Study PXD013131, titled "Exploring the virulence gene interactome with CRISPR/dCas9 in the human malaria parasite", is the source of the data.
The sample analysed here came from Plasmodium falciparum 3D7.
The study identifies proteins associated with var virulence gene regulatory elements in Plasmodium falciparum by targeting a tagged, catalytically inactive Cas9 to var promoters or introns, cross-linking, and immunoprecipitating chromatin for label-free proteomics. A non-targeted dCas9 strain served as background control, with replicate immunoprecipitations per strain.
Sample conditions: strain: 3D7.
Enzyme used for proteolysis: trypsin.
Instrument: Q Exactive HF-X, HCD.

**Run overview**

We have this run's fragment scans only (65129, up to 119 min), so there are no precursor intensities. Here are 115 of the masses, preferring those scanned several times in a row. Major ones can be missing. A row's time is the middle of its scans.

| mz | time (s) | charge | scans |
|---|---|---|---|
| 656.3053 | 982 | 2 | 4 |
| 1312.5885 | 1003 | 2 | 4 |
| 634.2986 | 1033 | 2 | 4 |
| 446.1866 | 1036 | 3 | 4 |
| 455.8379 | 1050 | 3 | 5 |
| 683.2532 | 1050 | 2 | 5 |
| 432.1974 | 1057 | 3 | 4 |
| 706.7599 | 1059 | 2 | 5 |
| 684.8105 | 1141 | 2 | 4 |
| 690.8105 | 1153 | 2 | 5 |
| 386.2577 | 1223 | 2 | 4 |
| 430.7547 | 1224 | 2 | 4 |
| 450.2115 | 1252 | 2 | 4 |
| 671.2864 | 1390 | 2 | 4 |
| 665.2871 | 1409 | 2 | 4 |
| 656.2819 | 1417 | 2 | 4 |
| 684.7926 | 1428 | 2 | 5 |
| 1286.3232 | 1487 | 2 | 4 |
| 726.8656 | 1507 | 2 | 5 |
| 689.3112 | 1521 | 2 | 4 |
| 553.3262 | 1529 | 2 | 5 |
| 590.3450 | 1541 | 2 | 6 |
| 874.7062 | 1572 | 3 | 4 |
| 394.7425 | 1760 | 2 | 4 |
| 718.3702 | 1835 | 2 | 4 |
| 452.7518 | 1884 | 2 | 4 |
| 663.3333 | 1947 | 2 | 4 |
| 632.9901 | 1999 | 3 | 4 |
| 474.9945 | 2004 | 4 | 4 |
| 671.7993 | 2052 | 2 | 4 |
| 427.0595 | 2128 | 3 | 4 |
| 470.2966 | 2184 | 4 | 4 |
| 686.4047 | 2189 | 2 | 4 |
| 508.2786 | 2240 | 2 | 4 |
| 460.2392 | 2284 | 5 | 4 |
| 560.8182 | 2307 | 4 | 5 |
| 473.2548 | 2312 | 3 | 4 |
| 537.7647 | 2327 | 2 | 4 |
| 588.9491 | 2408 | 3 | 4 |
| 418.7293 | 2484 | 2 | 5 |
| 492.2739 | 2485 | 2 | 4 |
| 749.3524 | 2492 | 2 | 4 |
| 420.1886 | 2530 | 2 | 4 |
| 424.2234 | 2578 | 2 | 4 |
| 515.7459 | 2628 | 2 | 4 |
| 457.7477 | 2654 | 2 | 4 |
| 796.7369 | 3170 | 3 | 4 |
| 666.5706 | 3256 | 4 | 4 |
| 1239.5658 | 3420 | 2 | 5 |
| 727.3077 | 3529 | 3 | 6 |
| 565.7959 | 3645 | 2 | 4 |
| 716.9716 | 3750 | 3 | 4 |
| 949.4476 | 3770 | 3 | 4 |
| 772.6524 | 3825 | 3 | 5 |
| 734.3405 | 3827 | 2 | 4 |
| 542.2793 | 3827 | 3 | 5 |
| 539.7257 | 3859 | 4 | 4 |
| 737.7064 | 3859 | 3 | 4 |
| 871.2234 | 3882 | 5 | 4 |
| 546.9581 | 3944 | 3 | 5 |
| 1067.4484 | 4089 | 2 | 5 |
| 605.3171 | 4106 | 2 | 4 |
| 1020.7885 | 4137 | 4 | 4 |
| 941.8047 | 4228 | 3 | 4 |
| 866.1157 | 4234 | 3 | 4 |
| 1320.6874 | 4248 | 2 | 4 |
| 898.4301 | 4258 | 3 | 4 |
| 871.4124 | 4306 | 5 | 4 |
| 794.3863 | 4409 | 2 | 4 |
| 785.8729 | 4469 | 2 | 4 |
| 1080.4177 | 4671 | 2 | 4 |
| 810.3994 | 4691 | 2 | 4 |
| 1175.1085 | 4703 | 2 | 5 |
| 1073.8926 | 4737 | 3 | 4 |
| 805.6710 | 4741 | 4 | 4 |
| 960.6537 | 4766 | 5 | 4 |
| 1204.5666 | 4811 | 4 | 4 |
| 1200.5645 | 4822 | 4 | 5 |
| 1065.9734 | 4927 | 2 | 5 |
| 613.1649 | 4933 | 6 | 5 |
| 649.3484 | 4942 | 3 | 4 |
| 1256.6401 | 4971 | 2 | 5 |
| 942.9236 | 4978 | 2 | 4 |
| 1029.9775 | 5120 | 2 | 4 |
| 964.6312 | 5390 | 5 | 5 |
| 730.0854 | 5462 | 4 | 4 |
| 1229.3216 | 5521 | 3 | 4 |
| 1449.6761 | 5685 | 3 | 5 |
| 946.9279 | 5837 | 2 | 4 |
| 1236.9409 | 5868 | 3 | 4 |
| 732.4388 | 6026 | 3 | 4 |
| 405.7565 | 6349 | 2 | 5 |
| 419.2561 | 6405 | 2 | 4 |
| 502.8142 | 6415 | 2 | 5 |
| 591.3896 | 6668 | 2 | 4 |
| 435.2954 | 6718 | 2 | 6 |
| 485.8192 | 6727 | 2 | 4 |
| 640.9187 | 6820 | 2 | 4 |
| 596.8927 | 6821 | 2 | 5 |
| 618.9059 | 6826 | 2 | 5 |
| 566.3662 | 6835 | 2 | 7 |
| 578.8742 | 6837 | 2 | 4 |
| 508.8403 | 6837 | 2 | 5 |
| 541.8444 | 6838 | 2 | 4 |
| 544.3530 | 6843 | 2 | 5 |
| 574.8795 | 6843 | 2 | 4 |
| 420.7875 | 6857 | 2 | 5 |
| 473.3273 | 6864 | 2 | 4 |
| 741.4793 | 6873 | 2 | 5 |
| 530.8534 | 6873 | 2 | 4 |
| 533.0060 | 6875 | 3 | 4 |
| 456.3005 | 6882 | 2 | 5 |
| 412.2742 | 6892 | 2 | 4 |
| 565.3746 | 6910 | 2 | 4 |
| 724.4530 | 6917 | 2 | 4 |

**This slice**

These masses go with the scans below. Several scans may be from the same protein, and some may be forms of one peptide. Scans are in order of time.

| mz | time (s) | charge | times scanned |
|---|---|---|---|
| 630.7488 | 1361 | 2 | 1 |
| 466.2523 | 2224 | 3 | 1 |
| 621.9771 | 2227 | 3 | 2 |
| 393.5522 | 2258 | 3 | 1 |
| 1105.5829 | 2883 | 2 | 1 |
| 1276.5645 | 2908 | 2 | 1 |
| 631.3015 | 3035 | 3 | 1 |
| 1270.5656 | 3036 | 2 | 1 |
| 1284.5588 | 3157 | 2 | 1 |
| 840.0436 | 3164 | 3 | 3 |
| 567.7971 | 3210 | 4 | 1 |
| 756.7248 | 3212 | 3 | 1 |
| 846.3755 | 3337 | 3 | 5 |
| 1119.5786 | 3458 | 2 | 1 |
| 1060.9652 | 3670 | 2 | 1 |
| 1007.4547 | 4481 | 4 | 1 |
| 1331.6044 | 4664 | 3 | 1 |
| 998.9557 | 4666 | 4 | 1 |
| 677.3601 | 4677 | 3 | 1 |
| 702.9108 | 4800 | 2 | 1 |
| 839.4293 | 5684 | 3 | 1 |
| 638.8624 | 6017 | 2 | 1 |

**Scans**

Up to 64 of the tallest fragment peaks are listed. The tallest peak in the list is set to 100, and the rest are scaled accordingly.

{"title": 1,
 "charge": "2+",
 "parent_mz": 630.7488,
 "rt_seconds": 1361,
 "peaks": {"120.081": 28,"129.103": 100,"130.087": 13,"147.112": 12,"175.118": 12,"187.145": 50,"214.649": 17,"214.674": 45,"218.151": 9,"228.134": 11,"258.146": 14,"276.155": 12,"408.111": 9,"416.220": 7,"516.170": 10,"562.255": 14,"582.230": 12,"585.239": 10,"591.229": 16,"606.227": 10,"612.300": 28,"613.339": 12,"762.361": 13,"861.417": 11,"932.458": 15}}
Sequence: no peptide assigned

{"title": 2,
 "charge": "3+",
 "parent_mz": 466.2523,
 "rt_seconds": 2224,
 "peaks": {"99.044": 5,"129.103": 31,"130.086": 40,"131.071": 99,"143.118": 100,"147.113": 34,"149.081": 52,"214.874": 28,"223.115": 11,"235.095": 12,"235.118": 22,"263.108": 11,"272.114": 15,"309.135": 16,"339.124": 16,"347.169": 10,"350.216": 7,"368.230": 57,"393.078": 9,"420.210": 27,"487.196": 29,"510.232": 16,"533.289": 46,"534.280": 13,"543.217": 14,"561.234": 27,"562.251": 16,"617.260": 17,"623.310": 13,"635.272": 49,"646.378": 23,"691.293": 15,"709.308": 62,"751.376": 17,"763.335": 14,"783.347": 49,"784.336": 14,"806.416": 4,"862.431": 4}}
Sequence: HPSSTLQILGSEK
Confidence: secure
Peak identities: y1-H2O 129.10 | y1-NH3 130.09 | y1 147.11 | b2 235.12 | y4 420.21 | b5 510.23 | y5 533.29 | b6 623.31 | y6 646.38 | b7 751.38

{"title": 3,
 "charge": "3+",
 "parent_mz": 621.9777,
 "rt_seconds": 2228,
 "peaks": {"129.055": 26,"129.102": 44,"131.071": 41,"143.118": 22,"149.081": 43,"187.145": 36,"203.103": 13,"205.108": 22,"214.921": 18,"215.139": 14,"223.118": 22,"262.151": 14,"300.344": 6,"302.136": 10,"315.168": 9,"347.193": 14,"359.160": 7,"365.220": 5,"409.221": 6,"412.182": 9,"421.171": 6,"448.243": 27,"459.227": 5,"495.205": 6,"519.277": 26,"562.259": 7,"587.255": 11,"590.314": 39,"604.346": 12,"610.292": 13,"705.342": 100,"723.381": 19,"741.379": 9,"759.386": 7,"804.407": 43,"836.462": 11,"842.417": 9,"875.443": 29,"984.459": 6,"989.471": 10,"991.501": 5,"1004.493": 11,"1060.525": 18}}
Sequence: TLK[Formyl]GETTTEAVDAATAEK
Confidence: uncertain
Alternatives: TLKGETT[Formyl]TEAVDAATAEK - outside chance; TLKGET[Formyl]TTEAVDAATAEK - outside chance
These differ only in where the modification sits.
Peak identities, taking the likeliest candidate: y1-H2O 129.10 | a2 187.15 | internal-TT 203.10 | b2 215.14 | internal-TEA 302.14 | internal-AATA 315.17 | y3 347.19 | y4 448.24 | y5 519.28 | y6 590.31 | y7 705.34 | b7-H2O 741.38 | b7 759.39 | y8 804.41 | b8-H2O 842.42 | y9 875.44 | b9 989.47 | y10 1004.49 | b10 1060.53

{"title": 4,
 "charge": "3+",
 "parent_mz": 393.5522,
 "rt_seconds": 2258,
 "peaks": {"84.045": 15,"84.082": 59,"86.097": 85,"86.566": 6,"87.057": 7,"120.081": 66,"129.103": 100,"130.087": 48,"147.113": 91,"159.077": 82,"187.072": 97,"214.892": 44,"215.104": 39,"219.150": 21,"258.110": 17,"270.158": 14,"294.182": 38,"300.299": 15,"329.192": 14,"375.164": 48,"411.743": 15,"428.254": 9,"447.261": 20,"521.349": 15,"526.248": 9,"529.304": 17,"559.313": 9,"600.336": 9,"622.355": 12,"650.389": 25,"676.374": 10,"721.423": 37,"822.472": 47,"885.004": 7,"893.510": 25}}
Sequence: VDAATAEKVFK
Confidence: secure
Peak identities: imm E-H2O 84.05 | imm K-NH3 84.08 | imm F 120.08 | y1-H2O 129.10 | y1-NH3 130.09 | y1 147.11 | b2 215.10 | internal-DAA 258.11 | y2 294.18 | y7 2+ 411.74 | internal-AEKV 428.25 | y8 2+ 447.26 | y4 521.35 | y5 650.39 | y6 721.42 | y7 822.47 | y8 893.51

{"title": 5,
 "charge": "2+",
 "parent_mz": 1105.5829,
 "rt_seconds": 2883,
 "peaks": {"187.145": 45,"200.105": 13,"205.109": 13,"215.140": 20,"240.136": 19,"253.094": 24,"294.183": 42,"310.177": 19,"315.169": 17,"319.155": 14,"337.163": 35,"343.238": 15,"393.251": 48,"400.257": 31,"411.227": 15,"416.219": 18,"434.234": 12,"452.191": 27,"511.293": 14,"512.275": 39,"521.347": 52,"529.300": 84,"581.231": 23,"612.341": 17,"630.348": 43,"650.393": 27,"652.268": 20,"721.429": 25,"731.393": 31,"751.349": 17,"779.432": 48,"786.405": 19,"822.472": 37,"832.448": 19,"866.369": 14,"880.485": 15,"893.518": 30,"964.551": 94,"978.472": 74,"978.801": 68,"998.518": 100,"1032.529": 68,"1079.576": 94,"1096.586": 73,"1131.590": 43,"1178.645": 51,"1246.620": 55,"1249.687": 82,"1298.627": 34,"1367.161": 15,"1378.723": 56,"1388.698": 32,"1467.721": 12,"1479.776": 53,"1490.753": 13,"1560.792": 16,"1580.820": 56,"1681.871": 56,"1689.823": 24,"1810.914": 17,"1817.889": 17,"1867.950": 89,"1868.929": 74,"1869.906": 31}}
Compared with scan 4, the neutral mass is about 1031.52 Da heavier. Shared peaks include that scan's y2, y4, y5, y6, y7 and y8. Moved by the same mass: that scan's b2 to 1246.62 (b12 here), y1 to 1178.65 (y11 here).
Sequence: TLKGETTTEAVDAATAEKVFK
Confidence: secure
Peak identities: a2 187.15 | b2 215.14 | y2 294.18 | internal-KGE 315.17 | b3 343.24 | y3 393.25 | b4 400.26 | internal-KGET 416.22 | b5-H2O 511.29 | b5-NH3 512.28 | y4 521.35 | b5 529.30 | b6-H2O 612.34 | b6 630.35 | y5 650.39 | y6 721.43 | b7 731.39 | y7 822.47 | b8 832.45 | y8 893.52 | y9 964.55 | y19 2+ 998.52 | b10 1032.53 | y10 1079.58 | p-H2O 2+ 1096.59 | b11 1131.59 | y11 1178.65 | b12 1246.62 | y12 1249.69 | y13 1378.72 | b14 1388.70 | y14 1479.78 | b16 1560.79 | y15 1580.82 | y16 1681.87 | b17 1689.82 | y17 1810.91 | y18 1867.95

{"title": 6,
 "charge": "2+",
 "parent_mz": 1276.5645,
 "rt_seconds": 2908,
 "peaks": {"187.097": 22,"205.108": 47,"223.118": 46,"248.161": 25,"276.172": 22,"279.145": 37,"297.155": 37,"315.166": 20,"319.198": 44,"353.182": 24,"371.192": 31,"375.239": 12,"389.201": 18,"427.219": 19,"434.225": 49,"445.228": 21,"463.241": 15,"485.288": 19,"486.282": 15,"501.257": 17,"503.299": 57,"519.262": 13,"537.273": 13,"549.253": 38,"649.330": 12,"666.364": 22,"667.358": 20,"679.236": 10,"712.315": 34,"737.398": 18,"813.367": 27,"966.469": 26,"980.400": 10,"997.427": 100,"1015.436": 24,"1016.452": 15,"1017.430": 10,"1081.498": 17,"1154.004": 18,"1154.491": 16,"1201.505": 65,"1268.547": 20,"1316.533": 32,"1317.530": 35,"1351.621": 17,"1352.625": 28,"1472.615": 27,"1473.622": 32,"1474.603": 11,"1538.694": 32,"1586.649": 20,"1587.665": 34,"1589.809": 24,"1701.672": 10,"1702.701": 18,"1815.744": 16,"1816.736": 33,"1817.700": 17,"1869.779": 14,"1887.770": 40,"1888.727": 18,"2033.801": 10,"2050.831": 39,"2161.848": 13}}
Sequence: VFKQYANDNGVDGEW[Oxidation]TYDDATK
Confidence: probable
Peak identities: y2 248.16 | internal-FK 276.17 | y3 319.20 | b3 375.24 | y4 434.23 | b4-H2O 485.29 | b4 503.30 | y5 549.25 | b5-NH3 649.33 | b5 666.36 | y6 712.32 | b6 737.40 | y7 813.37 | b8 966.47 | y8-H2O 997.43 | y8 1015.44 | y10 1201.51 | y11 1316.53 | y11 13C 1317.53 | b12 1351.62 | b12 13C 1352.63 | y13 1472.62 | y13 13C 1473.62 | y14 1586.65 | y14 13C 1587.67 | y15 1701.67 | y16 1815.74 | y16 13C 1816.74

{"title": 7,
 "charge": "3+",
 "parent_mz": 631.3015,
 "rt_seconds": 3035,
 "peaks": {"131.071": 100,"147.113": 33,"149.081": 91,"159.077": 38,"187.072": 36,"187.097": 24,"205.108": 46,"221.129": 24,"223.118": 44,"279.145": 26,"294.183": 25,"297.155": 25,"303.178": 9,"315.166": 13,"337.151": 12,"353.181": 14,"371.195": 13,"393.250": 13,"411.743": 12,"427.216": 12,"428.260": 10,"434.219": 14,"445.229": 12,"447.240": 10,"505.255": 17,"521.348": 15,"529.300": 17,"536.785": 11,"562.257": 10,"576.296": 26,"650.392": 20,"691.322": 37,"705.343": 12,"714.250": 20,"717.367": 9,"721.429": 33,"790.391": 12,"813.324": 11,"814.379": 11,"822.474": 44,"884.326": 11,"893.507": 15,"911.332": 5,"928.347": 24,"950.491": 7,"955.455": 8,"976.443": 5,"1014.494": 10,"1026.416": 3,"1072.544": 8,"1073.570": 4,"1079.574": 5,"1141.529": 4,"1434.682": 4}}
Compared with scan 5, the neutral mass is about 318.27 Da lighter. Shared peaks include that scan's y2, y3, y4, y5, y6, y7, y8 and y10. Shifted by that mass: scan 5's b10 to 714.25 (b7 here), b11 to 813.32 (b8 here), b12 to 928.35 (b9 here).
Sequence: GETTTEAVDAATAEKVFK, carrying an aluminium ion in place of three protons (+23.958 Da) at an undetermined site
Confidence: probable
Peak identities: y1 147.11 | a2 159.08 | b2 187.07 | y2 294.18 | internal-AATA 315.17 | y3 393.25 | y7 2+ 411.74 | y4 521.35 | y5 650.39 | b7 714.25 | y6 721.43 | b8 813.32 | y7 822.47 | y8 893.51 | b9 928.35 | y10 1079.57

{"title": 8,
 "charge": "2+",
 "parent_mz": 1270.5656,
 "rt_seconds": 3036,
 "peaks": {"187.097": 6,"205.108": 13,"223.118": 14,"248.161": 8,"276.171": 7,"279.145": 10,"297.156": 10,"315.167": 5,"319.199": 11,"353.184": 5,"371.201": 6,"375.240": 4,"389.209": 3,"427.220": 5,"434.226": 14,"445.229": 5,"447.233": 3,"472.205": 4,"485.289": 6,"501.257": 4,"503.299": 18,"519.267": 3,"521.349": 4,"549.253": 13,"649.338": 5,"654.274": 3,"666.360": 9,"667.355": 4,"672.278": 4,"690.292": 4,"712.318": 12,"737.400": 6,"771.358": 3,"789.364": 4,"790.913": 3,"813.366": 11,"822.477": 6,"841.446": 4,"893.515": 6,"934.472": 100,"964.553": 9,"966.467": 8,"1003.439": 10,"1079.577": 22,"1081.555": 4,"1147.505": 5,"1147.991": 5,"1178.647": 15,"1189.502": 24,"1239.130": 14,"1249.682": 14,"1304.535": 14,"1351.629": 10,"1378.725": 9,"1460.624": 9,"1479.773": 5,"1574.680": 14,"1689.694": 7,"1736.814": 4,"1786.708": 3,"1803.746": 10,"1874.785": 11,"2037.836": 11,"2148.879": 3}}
Relative to scan 6, the neutral mass is about 12.00 Da lighter. The peaks in common include that scan's b8, b12, y2, y3, y4, y5, y6 and y7. Shifted by that mass: scan 6's y8 to 1003.44, y10 to 1189.50, y11 to 1304.54, y13 to 1460.62, y15 to 1689.69.
Sequence: VFKQYANDNGVDGEW[Trp->Kynurenin]TYDDATK
Confidence: probable
Peak identities: y2 248.16 | internal-FK 276.17 | y3 319.20 | b3 375.24 | y4 434.23 | b4-H2O 485.29 | b4 503.30 | y5 549.25 | b5-NH3 649.34 | b5 666.36 | y6 712.32 | b6 737.40 | y7 813.37 | b8 966.47 | y8 1003.44 | y20 2+ 1147.51 | y10 1189.50 | y11 1304.54 | b12 1351.63 | y13 1460.62 | y15 1689.69 | y16-NH3 1786.71 | y16 1803.75 | y17 1874.79 | y18 2037.84 | y19-NH3 2148.88

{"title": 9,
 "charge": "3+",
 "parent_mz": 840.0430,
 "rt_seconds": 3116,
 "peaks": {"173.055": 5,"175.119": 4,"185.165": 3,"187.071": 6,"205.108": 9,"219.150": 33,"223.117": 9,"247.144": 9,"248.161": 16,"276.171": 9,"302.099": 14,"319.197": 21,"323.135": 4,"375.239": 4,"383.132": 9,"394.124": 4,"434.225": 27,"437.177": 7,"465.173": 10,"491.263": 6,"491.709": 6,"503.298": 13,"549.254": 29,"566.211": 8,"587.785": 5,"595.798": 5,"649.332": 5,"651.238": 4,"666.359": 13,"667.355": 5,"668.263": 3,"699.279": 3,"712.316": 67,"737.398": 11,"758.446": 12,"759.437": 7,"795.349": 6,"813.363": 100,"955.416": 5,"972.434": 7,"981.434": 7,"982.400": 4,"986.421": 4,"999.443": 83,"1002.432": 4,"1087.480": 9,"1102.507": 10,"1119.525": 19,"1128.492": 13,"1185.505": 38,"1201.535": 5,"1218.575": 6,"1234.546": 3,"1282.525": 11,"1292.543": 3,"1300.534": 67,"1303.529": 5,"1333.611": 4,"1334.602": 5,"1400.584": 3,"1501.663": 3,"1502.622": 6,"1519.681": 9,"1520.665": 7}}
Against scan 8, this peptide measures about 22.01 Da lighter. Recurring here: that scan's b5, b6, y2, y3, y4, y5, y6 and y7.
Sequence: VFKQYAND[Dehydrated]NGVDGEWTYDDATK
Confidence: probable
Peak identities: internal-DG 173.06 | internal-GE 187.07 | a2 219.15 | b2 247.14 | y2 248.16 | internal-FK 276.17 | internal-DGE 302.10 | y3 319.20 | b3 375.24 | internal-ND[Dehydrated]NG 383.13 | internal-YDD 394.12 | y4 434.23 | internal-KQYA 491.26 | y8-NH3 2+ 491.71 | b4 503.30 | y5 549.25 | b5-NH3 649.33 | b5 666.36 | y6 712.32 | b6 737.40 | y7-H2O 795.35 | y7 813.36 | y8-H2O 981.43 | y8 999.44 | b10 1119.53 | y9 1128.49 | y10 1185.51 | y11-H2O 1282.53 | y11 1300.53 | b12 1333.61 | b14-H2O 1501.66 | b14 1519.68

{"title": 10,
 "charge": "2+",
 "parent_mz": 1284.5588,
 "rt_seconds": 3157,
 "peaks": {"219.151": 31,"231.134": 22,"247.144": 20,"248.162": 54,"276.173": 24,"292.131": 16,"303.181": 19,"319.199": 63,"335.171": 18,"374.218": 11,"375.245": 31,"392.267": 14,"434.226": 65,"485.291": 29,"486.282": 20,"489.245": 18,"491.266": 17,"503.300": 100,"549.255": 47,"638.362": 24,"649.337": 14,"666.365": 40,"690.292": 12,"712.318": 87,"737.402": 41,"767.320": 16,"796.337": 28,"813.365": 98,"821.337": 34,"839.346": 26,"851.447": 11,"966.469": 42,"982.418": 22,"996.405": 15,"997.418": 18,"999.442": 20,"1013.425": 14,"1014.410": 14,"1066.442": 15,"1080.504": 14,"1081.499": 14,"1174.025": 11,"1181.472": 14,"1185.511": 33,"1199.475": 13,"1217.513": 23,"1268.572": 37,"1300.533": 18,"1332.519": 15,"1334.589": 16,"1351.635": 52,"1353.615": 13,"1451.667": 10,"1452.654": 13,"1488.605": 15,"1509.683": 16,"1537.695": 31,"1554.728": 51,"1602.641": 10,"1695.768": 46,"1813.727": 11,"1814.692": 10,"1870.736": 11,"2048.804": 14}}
Compared with scan 6, the neutral mass is about 15.99 Da heavier. Shared peaks include that scan's b8, b12, y2, y3, y4, y5, y6 and y7. Moved by the same mass: scan 6's y10 to 1217.51, y11 to 1332.52, y13 to 1488.61, y14 to 1602.64.
Sequence: VFKQYANDNGVDGEW[Dioxidation]TYDDATK
Confidence: probable
Peak identities: a2 219.15 | y2-NH3 231.13 | b2 247.14 | y2 248.16 | internal-FK 276.17 | internal-QY 292.13 | y3 319.20 | b3 375.25 | y4 434.23 | b4-H2O 485.29 | internal-KQYA 491.27 | b4 503.30 | y5 549.26 | b5-NH3 649.34 | b5 666.37 | y6 712.32 | b6 737.40 | y7-NH3 796.34 | y7 813.37 | b7 851.45 | b8 966.47 | y8-H2O 1013.43 | y8-NH3 1014.41 | b9 1080.50 | b9 13C 1081.50 | y10-H2O 1199.48 | y10 1217.51 | y11 1332.52 | b12-NH3 1334.59 | b12 1351.64 | y13 1488.61 | b14 1537.70 | y14 1602.64 | y16-H2O 1813.73 | y16-NH3 1814.69 | y18-NH3 2048.80

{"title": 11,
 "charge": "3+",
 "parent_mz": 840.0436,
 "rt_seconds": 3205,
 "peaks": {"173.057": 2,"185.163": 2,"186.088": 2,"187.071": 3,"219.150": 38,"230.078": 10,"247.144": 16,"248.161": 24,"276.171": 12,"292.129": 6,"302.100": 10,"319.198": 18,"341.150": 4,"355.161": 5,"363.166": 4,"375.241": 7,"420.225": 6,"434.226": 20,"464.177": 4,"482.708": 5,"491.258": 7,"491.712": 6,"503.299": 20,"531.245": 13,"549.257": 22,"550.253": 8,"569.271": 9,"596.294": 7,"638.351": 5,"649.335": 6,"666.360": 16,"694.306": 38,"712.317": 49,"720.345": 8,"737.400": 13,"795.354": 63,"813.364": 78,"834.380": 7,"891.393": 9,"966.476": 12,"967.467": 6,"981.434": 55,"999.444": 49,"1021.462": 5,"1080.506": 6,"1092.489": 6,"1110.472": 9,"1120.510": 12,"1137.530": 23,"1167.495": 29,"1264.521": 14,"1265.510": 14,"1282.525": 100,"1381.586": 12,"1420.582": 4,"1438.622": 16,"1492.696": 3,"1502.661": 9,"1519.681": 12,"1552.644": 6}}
Same precursor as scan 9. A modification may sit on another residue here, which would move the fragments between the two sites. Recurring here: scan 9's b14, y2, y3, y4, y5, y6, y7 and y8.
Sequence: VFKQYANDNGVDGE[Dehydrated]WTYDDATK
Confidence: favoured
Alternatives: VFKQYANDNGVDGEWTYD[Dehydrated]DATK - outside chance; VFKQYANDNGVDGEWT[Dehydrated]YDDATK - outside chance
These differ only in where the modification sits.
Peak identities, taking the likeliest candidate: internal-DG 173.06 | internal-AN 186.09 | internal-DA 187.07 | a2 219.15 | internal-ND 230.08 | b2 247.14 | y2 248.16 | internal-FK 276.17 | internal-QY 292.13 | internal-DDA 302.10 | y3 319.20 | internal-QYA 363.17 | b3 375.24 | internal-KQY 420.23 | y4 434.23 | internal-YAND 464.18 | internal-KQYA 491.26 | y8-NH3 2+ 491.71 | b4 503.30 | y5-H2O 531.25 | y5 549.26 | b10 2+ 569.27 | b5-NH3 649.34 | b5 666.36 | y6-H2O 694.31 | y6 712.32 | b6 737.40 | y7-H2O 795.35 | y7 813.36 | p-NH3 3+ 834.38 | b8 966.48 | y8-H2O 981.43 | y8 999.44 | b9 1080.51 | y9 1110.47 | b10-NH3 1120.51 | b10 1137.53 | y10 1167.50 | y11-H2O 1264.52 | y11-NH3 1265.51 | y11 1282.53 | y12 1381.59 | y13 1438.62 | b14-NH3 1502.66 | b14 1519.68 | y14 1552.64

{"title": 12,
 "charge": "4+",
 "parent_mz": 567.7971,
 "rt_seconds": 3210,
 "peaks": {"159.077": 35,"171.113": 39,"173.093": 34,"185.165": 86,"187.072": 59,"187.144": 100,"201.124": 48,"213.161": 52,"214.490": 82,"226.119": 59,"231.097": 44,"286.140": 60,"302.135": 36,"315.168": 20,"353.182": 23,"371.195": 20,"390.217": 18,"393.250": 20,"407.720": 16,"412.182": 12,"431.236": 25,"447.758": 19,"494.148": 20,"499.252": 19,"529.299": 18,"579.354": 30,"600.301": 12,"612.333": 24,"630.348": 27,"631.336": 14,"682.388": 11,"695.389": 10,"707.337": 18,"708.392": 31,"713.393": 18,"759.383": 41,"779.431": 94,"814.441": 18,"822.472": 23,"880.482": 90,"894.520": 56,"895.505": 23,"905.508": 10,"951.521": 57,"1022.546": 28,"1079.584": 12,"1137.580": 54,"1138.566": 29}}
Against scan 5, this peptide measures about 58.01 Da heavier. The peaks in common include that scan's b5, b6 and y3. Moved by the same mass: that scan's y4 to 579.35, y5 to 708.39, y6 to 779.43, y7 to 880.48, y8 to 951.52.
Sequence: TLKGETTTEAVDAATAEK[Carboxymethyl]VFK
Confidence: favoured
Peak identities: a2 187.14 | internal-AVD 286.14 | internal-TEA 302.14 | internal-KGE 315.17 | y6 2+ 390.22 | y3 393.25 | b8-H2O 2+ 407.72 | b5 529.30 | y4 579.35 | b6-H2O 612.33 | b6 630.35 | y5 708.39 | b7-H2O 713.39 | y6 779.43 | b8-H2O 814.44 | y7 880.48 | y8 951.52 | y9 1022.55 | y10 1137.58

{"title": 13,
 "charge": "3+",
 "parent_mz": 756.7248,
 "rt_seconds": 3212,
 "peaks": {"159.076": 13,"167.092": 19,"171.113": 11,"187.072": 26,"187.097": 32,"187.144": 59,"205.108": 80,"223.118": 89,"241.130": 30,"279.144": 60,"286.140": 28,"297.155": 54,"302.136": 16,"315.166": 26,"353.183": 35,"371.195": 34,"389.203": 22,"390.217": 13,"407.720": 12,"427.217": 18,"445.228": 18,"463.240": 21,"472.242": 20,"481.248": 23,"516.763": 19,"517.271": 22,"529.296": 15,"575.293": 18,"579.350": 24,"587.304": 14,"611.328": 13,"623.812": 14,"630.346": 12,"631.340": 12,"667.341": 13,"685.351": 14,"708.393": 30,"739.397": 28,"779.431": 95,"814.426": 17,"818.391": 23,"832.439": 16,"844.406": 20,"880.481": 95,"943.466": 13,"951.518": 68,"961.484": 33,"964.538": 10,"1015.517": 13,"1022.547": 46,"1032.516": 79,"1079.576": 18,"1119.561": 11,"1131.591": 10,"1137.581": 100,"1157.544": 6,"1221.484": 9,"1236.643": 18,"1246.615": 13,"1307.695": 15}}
Against scan 5, the neutral mass is about 58.00 Da heavier. Recurring here: scan 5's b5, b6, b8, b10, b11 and b12. Moved by the same mass: that scan's y4 to 579.35, y5 to 708.39, y6 to 779.43, y7 to 880.48, y8 to 951.52.
Sequence: TLKGETTTEAVDAATAEK[Carboxymethyl]VFK
Confidence: favoured
Alternatives: TLKGETTTEAVDAATAEKVFK[Carboxymethyl] - outside chance
These differ only in where the modification sits.
Peak identities, taking the likeliest candidate: internal-GE-CO 159.08 | internal-AV 171.11 | internal-GE 187.07 | a2 187.14 | internal-AVD 286.14 | internal-KGE-H2O 297.16 | internal-TEA 302.14 | internal-KGE 315.17 | y6 2+ 390.22 | b8-H2O 2+ 407.72 | b9-H2O 2+ 472.24 | b9 2+ 481.25 | b10 2+ 516.76 | b5 529.30 | y4 579.35 | b12 2+ 623.81 | b6 630.35 | y19 3+ 685.35 | y5 708.39 | y6 779.43 | b8-H2O 814.43 | b8 832.44 | y7 880.48 | b9-H2O 943.47 | y8 951.52 | b9 961.48 | y9 1022.55 | b10 1032.52 | y10-H2O 1119.56 | b11 1131.59 | y10 1137.58 | y11 1236.64 | b12 1246.62 | y12 1307.70

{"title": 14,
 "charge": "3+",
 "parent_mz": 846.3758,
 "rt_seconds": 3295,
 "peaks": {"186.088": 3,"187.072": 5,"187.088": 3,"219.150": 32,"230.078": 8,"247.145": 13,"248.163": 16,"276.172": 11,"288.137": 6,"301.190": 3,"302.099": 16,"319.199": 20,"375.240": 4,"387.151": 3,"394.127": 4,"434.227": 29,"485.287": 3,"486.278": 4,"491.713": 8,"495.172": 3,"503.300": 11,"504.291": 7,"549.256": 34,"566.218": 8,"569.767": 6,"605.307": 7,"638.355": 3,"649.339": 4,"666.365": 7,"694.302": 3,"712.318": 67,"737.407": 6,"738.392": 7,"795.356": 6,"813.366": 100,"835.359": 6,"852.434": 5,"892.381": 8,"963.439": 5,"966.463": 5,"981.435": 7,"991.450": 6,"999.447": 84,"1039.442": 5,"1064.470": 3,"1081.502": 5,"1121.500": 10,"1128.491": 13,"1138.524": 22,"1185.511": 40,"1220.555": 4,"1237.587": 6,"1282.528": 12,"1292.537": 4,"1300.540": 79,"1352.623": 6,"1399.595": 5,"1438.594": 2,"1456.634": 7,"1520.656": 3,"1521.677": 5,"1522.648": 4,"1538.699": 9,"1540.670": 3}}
Compared with scan 8, this peptide measures about 3.01 Da lighter. Recurring here: that scan's b5, b6, y2, y3, y4, y5, y6 and y7.
Sequence: VFKQYAN[Deamidated]DNGVDGEWTYDDATK
Confidence: uncertain
Alternatives: VFKQYANDN[Deamidated]GVDGEWTYDDATK - outside chance
These differ only in where the modification sits.
Peak identities, taking the likeliest candidate: internal-AN[Deamidated] 187.07 | a2 219.15 | internal-DN 230.08 | b2 247.15 | y2 248.16 | internal-FK 276.17 | internal-WT 288.14 | y3-H2O 301.19 | internal-AN[Deamidated]D 302.10 | y3 319.20 | b3 375.24 | internal-YDD 394.13 | y4 434.23 | b4-H2O 485.29 | b4-NH3 486.28 | y8-NH3 2+ 491.71 | internal-TYDD 495.17 | b4 503.30 | y5 549.26 | b10 2+ 569.77 | b5-NH3 649.34 | b5 666.37 | y6-H2O 694.30 | y6 712.32 | b6 737.41 | y7-H2O 795.36 | y7 813.37 | b7 852.43 | y8-H2O 981.44 | y8 999.45 | b9-NH3 1064.47 | b9 1081.50 | b10-NH3 1121.50 | y9 1128.49 | b10 1138.52 | y10 1185.51 | b11-NH3 1220.56 | b11 1237.59 | y11-H2O 1282.53 | y11 1300.54 | b12 1352.62 | y12 1399.60 | y13 1456.63 | b14-H2O 1520.66 | b14-NH3 1521.68 | b14 1538.70

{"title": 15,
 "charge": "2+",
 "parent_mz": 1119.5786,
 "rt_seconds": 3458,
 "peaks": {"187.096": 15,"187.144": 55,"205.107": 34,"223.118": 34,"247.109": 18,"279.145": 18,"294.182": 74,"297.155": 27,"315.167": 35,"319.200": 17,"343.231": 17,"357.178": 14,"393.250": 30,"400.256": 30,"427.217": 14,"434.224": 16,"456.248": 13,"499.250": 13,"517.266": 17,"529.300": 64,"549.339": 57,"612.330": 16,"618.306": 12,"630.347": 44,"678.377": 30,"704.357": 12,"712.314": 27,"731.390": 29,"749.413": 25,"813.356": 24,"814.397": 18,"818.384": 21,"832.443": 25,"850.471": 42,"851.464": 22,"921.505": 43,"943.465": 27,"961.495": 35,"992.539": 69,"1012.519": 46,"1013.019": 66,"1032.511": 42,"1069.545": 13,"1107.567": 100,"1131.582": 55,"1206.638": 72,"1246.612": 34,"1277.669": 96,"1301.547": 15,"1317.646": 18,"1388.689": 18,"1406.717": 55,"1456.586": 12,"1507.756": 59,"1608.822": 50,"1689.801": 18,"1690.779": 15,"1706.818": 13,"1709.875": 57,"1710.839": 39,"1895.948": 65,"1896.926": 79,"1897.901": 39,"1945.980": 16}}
Against scan 5, this peptide measures about 27.99 Da heavier. Recurring here: scan 5's b8, b10, b11, b12, b14, b17, y2 and y3. Shifted by that mass: scan 5's y4 to 549.34, y5 to 678.38, y6 to 749.41, y7 to 850.47, y8 to 921.51.
Sequence: TLKGETTTEAVDAATAEK[Formyl]VFK
Confidence: probable
Peak identities: a2 187.14 | y2 294.18 | internal-KGE-H2O 297.16 | internal-KGE 315.17 | b3 343.23 | internal-AEK[Formyl] 357.18 | y3 393.25 | b4 400.26 | internal-AEK[Formyl]V 456.25 | b5 529.30 | y4 549.34 | b6-H2O 612.33 | b6 630.35 | y5 678.38 | b7 731.39 | y6 749.41 | b8 832.44 | y7 850.47 | y8 921.51 | b9-H2O 943.47 | b9 961.50 | y9 992.54 | y19 2+ 1012.52 | y19 2+ 13C 1013.02 | b10 1032.51 | y10 1107.57 | b11 1131.58 | y11 1206.64 | b12 1246.61 | y12 1277.67 | b13 1317.65 | b14 1388.69 | y13 1406.72 | y14 1507.76 | y15 1608.82 | b17 1689.80 | y16 1709.88 | y18 1895.95

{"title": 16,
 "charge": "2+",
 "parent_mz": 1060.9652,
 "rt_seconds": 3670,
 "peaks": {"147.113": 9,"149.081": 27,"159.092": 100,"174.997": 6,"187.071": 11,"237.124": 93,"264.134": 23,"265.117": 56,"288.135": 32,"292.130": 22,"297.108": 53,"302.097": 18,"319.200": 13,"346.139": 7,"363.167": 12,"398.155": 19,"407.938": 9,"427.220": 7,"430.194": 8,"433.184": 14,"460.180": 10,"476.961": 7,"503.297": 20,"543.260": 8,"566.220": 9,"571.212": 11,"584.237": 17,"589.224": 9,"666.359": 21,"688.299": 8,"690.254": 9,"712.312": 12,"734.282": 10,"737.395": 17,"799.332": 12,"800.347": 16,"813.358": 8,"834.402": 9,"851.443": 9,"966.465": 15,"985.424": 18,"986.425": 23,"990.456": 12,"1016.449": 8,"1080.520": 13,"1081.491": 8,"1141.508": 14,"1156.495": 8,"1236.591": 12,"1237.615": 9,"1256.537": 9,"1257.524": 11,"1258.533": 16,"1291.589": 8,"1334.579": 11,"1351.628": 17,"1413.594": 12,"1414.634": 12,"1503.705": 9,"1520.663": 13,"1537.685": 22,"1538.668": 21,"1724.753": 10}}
Against scan 9, the neutral mass is about 397.19 Da lighter. The peaks in common include that scan's b4, b5 and b6.
Sequence: VFKQYANDNGVDGEWTYD
Confidence: secure
Peak identities: imm W 159.09 | y2 297.11 | internal-DGE 302.10 | internal-QYA 363.17 | y3 398.16 | b4 503.30 | y4-H2O 566.22 | y4 584.24 | b5 666.36 | b6 737.40 | b7-NH3 834.40 | b7 851.44 | b8 966.47 | b17-H2O 2+ 985.42 | b9 1080.52 | b11 1236.59 | b12-NH3 1334.58 | b12 1351.63 | b14-NH3 1520.66 | b14 1537.69

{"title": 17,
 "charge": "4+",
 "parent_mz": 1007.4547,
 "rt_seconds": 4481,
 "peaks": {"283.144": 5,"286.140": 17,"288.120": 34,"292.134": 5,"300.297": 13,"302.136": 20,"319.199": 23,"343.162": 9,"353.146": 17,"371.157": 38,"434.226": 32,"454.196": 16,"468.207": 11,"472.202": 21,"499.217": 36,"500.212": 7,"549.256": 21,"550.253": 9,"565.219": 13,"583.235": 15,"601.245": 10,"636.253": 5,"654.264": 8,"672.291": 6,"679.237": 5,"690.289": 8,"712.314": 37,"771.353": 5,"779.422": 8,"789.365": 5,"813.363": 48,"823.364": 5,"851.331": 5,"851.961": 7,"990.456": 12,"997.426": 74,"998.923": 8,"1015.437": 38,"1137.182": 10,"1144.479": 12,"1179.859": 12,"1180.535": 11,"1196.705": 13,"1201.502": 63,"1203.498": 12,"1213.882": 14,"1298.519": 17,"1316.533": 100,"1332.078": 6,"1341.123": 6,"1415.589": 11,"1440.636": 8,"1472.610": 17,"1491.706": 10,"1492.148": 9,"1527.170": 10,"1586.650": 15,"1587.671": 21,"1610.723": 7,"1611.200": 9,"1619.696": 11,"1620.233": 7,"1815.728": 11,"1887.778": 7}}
Compared with scan 6, the neutral mass is about 1474.68 Da heavier. Shared peaks include that scan's y6, y7, y8, y10, y11, y13, y14 and y16.
Sequence: GETTTEAVDAATAEKVFKQYANDNGVDGEW[Oxidation]TYDDATK
Confidence: probable
Peak identities: internal-AVD 286.14 | b3 288.12 | internal-TEA 302.14 | y3 319.20 | b4-H2O 371.16 | y4 434.23 | b5-H2O 472.20 | y8-H2O 2+ 499.22 | y5 549.26 | y10 2+ 601.25 | b7-H2O 672.29 | b7 690.29 | y6 712.31 | b8-H2O 771.35 | b8 789.37 | y7 813.36 | y15 2+ 851.33 | y8-H2O 997.43 | y8 1015.44 | y9 1144.48 | y32 3+ 1179.86 | y10 1201.50 | y11-H2O 1298.52 | y11 1316.53 | y23-NH3 2+ 1332.08 | y12 1415.59 | y25 2+ 1440.64 | y13 1472.61 | y14 1586.65 | y29-H2O 2+ 1610.72 | y29-NH3 2+ 1611.20 | y29 2+ 1619.70 | y16 1815.73

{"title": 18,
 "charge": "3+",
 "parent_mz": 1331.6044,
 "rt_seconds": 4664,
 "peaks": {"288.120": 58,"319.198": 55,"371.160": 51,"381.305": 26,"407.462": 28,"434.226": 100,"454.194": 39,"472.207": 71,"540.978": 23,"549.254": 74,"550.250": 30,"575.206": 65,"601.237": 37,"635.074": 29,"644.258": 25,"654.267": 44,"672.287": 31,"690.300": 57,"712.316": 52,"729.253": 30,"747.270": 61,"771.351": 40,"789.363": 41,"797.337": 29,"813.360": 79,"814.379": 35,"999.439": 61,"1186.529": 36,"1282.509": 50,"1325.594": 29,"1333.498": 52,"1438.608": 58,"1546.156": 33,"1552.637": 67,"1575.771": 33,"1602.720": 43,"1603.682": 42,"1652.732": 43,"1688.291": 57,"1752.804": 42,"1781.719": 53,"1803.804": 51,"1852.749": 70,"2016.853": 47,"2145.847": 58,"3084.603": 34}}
Sequence: GETTTEAVDAATAEKVFKQYANDNGVD[Dehydrated]GEWTYDDATK
Confidence: outside chance
Alternatives: GETTTEAVDAATAEKVFKQYANDNGVDGE[Dehydrated]WTYDDATK - outside chance
These differ only in where the modification sits.
Peak identities, taking the likeliest candidate: b3 288.12 | y3 319.20 | b4-H2O 371.16 | y4 434.23 | b5-H2O 472.21 | y5 549.25 | b6-H2O 601.24 | b7-H2O 672.29 | b7 690.30 | y6 712.32 | b8-H2O 771.35 | b8 789.36 | y7 813.36 | y8 999.44 | y11 1282.51 | p-H2O 3+ 1325.59 | y13 1438.61 | y14 1552.64 | y29 2+ 1602.72 | y16 1781.72 | y17 1852.75

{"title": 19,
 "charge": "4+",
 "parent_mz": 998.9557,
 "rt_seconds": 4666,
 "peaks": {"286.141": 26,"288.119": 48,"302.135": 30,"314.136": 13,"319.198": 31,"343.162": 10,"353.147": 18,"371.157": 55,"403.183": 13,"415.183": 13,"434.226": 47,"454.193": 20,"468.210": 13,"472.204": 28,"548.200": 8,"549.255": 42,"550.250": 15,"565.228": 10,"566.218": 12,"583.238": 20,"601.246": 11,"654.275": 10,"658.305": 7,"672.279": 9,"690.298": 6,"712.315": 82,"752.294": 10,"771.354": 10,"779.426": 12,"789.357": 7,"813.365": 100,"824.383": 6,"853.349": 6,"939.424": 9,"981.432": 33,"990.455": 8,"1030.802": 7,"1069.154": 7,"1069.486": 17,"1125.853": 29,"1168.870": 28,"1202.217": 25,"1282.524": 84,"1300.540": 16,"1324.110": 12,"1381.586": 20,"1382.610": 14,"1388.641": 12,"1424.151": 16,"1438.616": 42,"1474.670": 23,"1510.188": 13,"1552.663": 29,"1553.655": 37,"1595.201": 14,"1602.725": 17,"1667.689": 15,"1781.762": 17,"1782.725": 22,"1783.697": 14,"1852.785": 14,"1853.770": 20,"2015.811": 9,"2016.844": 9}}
Sequence: GETTTEAVDAATAEKVFKQYANDNGVD[Dehydrated]GEWTYDDATK
Confidence: outside chance
Alternatives: GETTTEAVDAATAEKVFKQYANDNGVDGE[Dehydrated]WTYDDATK - outside chance; GETT[Dehydrated]TEAVDAATAEKVFKQYANDNGVDGEWTYDDATK - outside chance
These differ only in where the modification sits.
Peak identities, taking the likeliest candidate: internal-AVD 286.14 | b3 288.12 | internal-TEA 302.14 | y3 319.20 | b4-H2O 371.16 | internal-TTEA 403.18 | internal-EAVD 415.18 | y4 434.23 | b5-H2O 472.20 | y5 549.26 | b6-H2O 601.25 | b7-H2O 672.28 | b7 690.30 | y6 712.32 | b8-H2O 771.35 | b8 789.36 | y7 813.37 | y8-H2O 981.43 | y33 3+ 1202.22 | y11 1282.52 | y12 1381.59 | b28-H2O 2+ 1424.15 | y13 1438.62 | y14 1552.66 | y14 13C 1553.66 | y29 2+ 1602.73 | y15 1667.69 | y17 1852.79 | y18 2015.81

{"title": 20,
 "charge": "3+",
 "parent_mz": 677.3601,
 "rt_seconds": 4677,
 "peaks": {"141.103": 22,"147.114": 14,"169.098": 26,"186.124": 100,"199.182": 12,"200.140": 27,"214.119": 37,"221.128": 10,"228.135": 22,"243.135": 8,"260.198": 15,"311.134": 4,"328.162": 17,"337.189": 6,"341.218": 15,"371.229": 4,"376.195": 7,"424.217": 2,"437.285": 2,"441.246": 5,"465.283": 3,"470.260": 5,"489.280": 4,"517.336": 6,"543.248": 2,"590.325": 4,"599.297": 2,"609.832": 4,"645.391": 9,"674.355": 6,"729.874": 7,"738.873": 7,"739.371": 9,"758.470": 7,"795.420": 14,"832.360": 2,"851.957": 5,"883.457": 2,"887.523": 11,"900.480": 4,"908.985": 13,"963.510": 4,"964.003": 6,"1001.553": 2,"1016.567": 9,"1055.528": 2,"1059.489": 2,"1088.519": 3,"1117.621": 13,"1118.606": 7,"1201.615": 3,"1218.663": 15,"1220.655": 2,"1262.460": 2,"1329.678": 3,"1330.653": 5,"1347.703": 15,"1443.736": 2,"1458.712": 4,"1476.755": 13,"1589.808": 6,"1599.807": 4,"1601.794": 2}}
Sequence: NVNLLEETTEEIQKEIK
Confidence: secure
Peak identities: y1 147.11 | a2 186.12 | internal-NL-CO 200.14 | b2 214.12 | internal-NL 228.14 | internal-LE 243.14 | y2 260.20 | b3-NH3 311.13 | b3 328.16 | internal-NLL 341.22 | y3-H2O 371.23 | b4-NH3 424.22 | b4 441.25 | internal-NLLE 470.26 | y4 517.34 | y10 2+ 609.83 | y5 645.39 | y11 2+ 674.36 | y12-H2O 2+ 729.87 | y12 2+ 738.87 | y12 2+ 13C 739.37 | y6 758.47 | y13 2+ 795.42 | y14 2+ 851.96 | y7 887.52 | y15-NH3 2+ 900.48 | y15 2+ 908.99 | y8 1016.57 | y9 1117.62 | y10 1218.66 | y11-H2O 1329.68 | y11 1347.70 | y12 1476.76

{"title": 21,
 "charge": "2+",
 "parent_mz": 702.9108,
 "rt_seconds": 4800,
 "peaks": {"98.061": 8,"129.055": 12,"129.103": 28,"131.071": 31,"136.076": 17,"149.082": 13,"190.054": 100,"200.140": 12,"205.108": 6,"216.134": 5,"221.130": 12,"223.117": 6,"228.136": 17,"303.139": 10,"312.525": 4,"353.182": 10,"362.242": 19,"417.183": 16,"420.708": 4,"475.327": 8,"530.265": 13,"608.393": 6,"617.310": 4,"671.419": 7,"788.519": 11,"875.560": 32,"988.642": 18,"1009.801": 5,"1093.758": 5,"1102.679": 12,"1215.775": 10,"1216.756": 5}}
Sequence: [Acetyl]-M[Oxidation]LNLSSLLISKK
Confidence: secure
Peak identities: y1-H2O 129.10 | b1 190.05 | internal-LN-CO 200.14 | internal-SK 216.13 | internal-LN 228.14 | b2 303.14 | b3-CH4SO 353.18 | y3 362.24 | b3 417.18 | y4 475.33 | b4 530.27 | y11 2+ 608.39 | y8 875.56 | y9 988.64 | y10 1102.68 | y11 1215.78

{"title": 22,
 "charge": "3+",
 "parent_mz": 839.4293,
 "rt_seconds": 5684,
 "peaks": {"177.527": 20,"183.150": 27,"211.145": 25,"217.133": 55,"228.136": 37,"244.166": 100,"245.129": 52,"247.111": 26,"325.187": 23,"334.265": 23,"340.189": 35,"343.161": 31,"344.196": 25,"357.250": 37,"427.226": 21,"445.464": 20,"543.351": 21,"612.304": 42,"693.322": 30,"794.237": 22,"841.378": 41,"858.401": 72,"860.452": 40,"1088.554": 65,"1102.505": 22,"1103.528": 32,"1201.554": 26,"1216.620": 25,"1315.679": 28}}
Sequence: VM[Oxidation]PLNTGEPFVVQDIDAMSVLPK
Confidence: probable
Peak identities: internal-PL-CO 183.15 | internal-PL 211.15 | internal-PF-CO 217.13 | y2 244.17 | internal-PF 245.13 | b2 247.11 | internal-PLN 325.19 | internal-VQD 343.16 | internal-PFV 344.20 | y3 357.25 | y5 543.35 | b8-NH3 841.38 | b8 858.40 | y8 860.45 | y10 1088.55 | b10 1102.51 | y11 1216.62 | y12 1315.68

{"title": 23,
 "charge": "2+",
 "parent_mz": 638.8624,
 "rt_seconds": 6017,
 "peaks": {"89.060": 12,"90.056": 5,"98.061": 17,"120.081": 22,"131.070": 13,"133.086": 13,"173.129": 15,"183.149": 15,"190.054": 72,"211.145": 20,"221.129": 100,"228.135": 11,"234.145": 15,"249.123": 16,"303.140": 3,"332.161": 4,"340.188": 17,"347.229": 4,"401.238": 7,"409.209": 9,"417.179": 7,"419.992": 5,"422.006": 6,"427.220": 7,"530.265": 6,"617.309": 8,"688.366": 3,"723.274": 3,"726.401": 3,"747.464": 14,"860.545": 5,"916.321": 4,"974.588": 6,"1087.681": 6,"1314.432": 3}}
Against scan 21, the neutral mass is about 128.10 Da lighter. The peaks in common include that scan's b1, b2, b3 and b4. Moved by the same mass: scan 21's y3 to 234.15 (y2 here), y4 to 347.23 (y3 here), y8 to 747.46 (y7 here), y9 to 860.55 (y8 here), y10 to 974.59 (y9 here).
Sequence: [Acetyl]-M[Oxidation]LNLSSLLISK
Confidence: secure
Peak identities: b1 190.05 | y2 234.15 | b2 303.14 | y3 347.23 | internal-LSSL 401.24 | b3 417.18 | b4 530.27 | y7 747.46 | y8 860.55 | y9 974.59 | y10 1087.68

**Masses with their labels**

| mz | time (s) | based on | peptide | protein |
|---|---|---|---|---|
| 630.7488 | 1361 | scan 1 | unlabelled | - |
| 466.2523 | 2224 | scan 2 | HPSSTLQILGSEK | Nucleolar protein 5, putative (Q8IJV7) |
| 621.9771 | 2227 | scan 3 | TLK[Formyl]GETTTEAVDAATAEK (only a guess) | spg of Streptococcus sp., a contaminant, if the peptide is right |
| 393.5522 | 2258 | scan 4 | VDAATAEKVFK | spg of Streptococcus sp., a contaminant |
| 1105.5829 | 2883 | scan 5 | TLKGETTTEAVDAATAEKVFK | spg of Streptococcus sp., a contaminant |
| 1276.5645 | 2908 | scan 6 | VFKQYANDNGVDGEW[Oxidation]TYDDATK | spg of Streptococcus sp., a contaminant |
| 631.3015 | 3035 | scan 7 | GETTTEAVDAATAEKVFK + an aluminium ion in place of three protons (+23.958 Da) (site open) | spg of Streptococcus sp., a contaminant |
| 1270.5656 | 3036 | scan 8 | VFKQYANDNGVDGEW[Trp->Kynurenin]TYDDATK | spg of Streptococcus sp., a contaminant |
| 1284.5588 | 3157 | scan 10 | VFKQYANDNGVDGEW[Dioxidation]TYDDATK | spg of Streptococcus sp., a contaminant |
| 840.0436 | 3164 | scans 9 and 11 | VFKQYAND[Dehydrated]NGVDGEWTYDDATK | spg of Streptococcus sp., a contaminant |
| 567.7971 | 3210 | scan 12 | TLKGETTTEAVDAATAEK[Carboxymethyl]VFK (uncertain) | spg of Streptococcus sp., a contaminant, if the peptide is right |
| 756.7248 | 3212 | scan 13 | TLKGETTTEAVDAATAEK[Carboxymethyl]VFK (uncertain) | spg of Streptococcus sp., a contaminant, if the peptide is right |
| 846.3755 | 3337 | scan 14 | VFKQYAN[Deamidated]DNGVDGEWTYDDATK (site uncertain) | spg of Streptococcus sp., a contaminant |
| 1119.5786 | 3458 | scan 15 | TLKGETTTEAVDAATAEK[Formyl]VFK | spg of Streptococcus sp., a contaminant |
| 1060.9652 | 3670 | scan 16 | VFKQYANDNGVDGEWTYD | spg of Streptococcus sp., a contaminant |
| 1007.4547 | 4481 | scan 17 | GETTTEAVDAATAEKVFKQYANDNGVDGEW[Oxidation]TYDDATK | spg of Streptococcus sp., a contaminant |
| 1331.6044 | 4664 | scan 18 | GETTTEAVDAATAEKVFKQYANDNGVD[Dehydrated]GEWTYDDATK (only a guess) | spg of Streptococcus sp., a contaminant, if the peptide is right |
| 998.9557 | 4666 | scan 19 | GETTTEAVDAATAEKVFKQYANDNGVD[Dehydrated]GEWTYDDATK (only a guess) | spg of Streptococcus sp., a contaminant, if the peptide is right |
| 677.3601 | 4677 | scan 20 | NVNLLEETTEEIQKEIK | Nucleolar protein 5, putative (Q8IJV7) |
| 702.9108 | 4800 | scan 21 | [Acetyl]-M[Oxidation]LNLSSLLISKK | Uncharacterized protein (Q8I2T4) |
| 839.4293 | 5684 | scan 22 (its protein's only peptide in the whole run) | VM[Oxidation]PLNTGEPFVVQDIDAMSVLPK | IMP1-like protein, putative (Q8IBF5) (rests on one peptide) |
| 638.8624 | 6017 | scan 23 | [Acetyl]-M[Oxidation]LNLSSLLISK | Uncharacterized protein (Q8I2T4) |

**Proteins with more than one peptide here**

- Scans 2 and 20: 2 peptides of Nucleolar protein 5, putative (PF3D7_1008800, Q8IJV7). These scans cover residues 222-238 and 314-326 of its 469 residues.
- Scans 4, 5, 6, 7, 8, 9, 10, 11, 14, 15, 16 and 17: 6 peptides of Immunoglobulin G-binding protein G (spg, P06654, Streptococcus sp.), a common contaminant. These scans cover residues 237-276 of its 448 residues. Scans 3, 12, 13, 18 and 19 may belong here too.
- Scans 21 and 23: 2 peptides of Uncharacterized protein (PF3D7_0921900, Q8I2T4). These scans cover residues 1-12 of its 248 residues.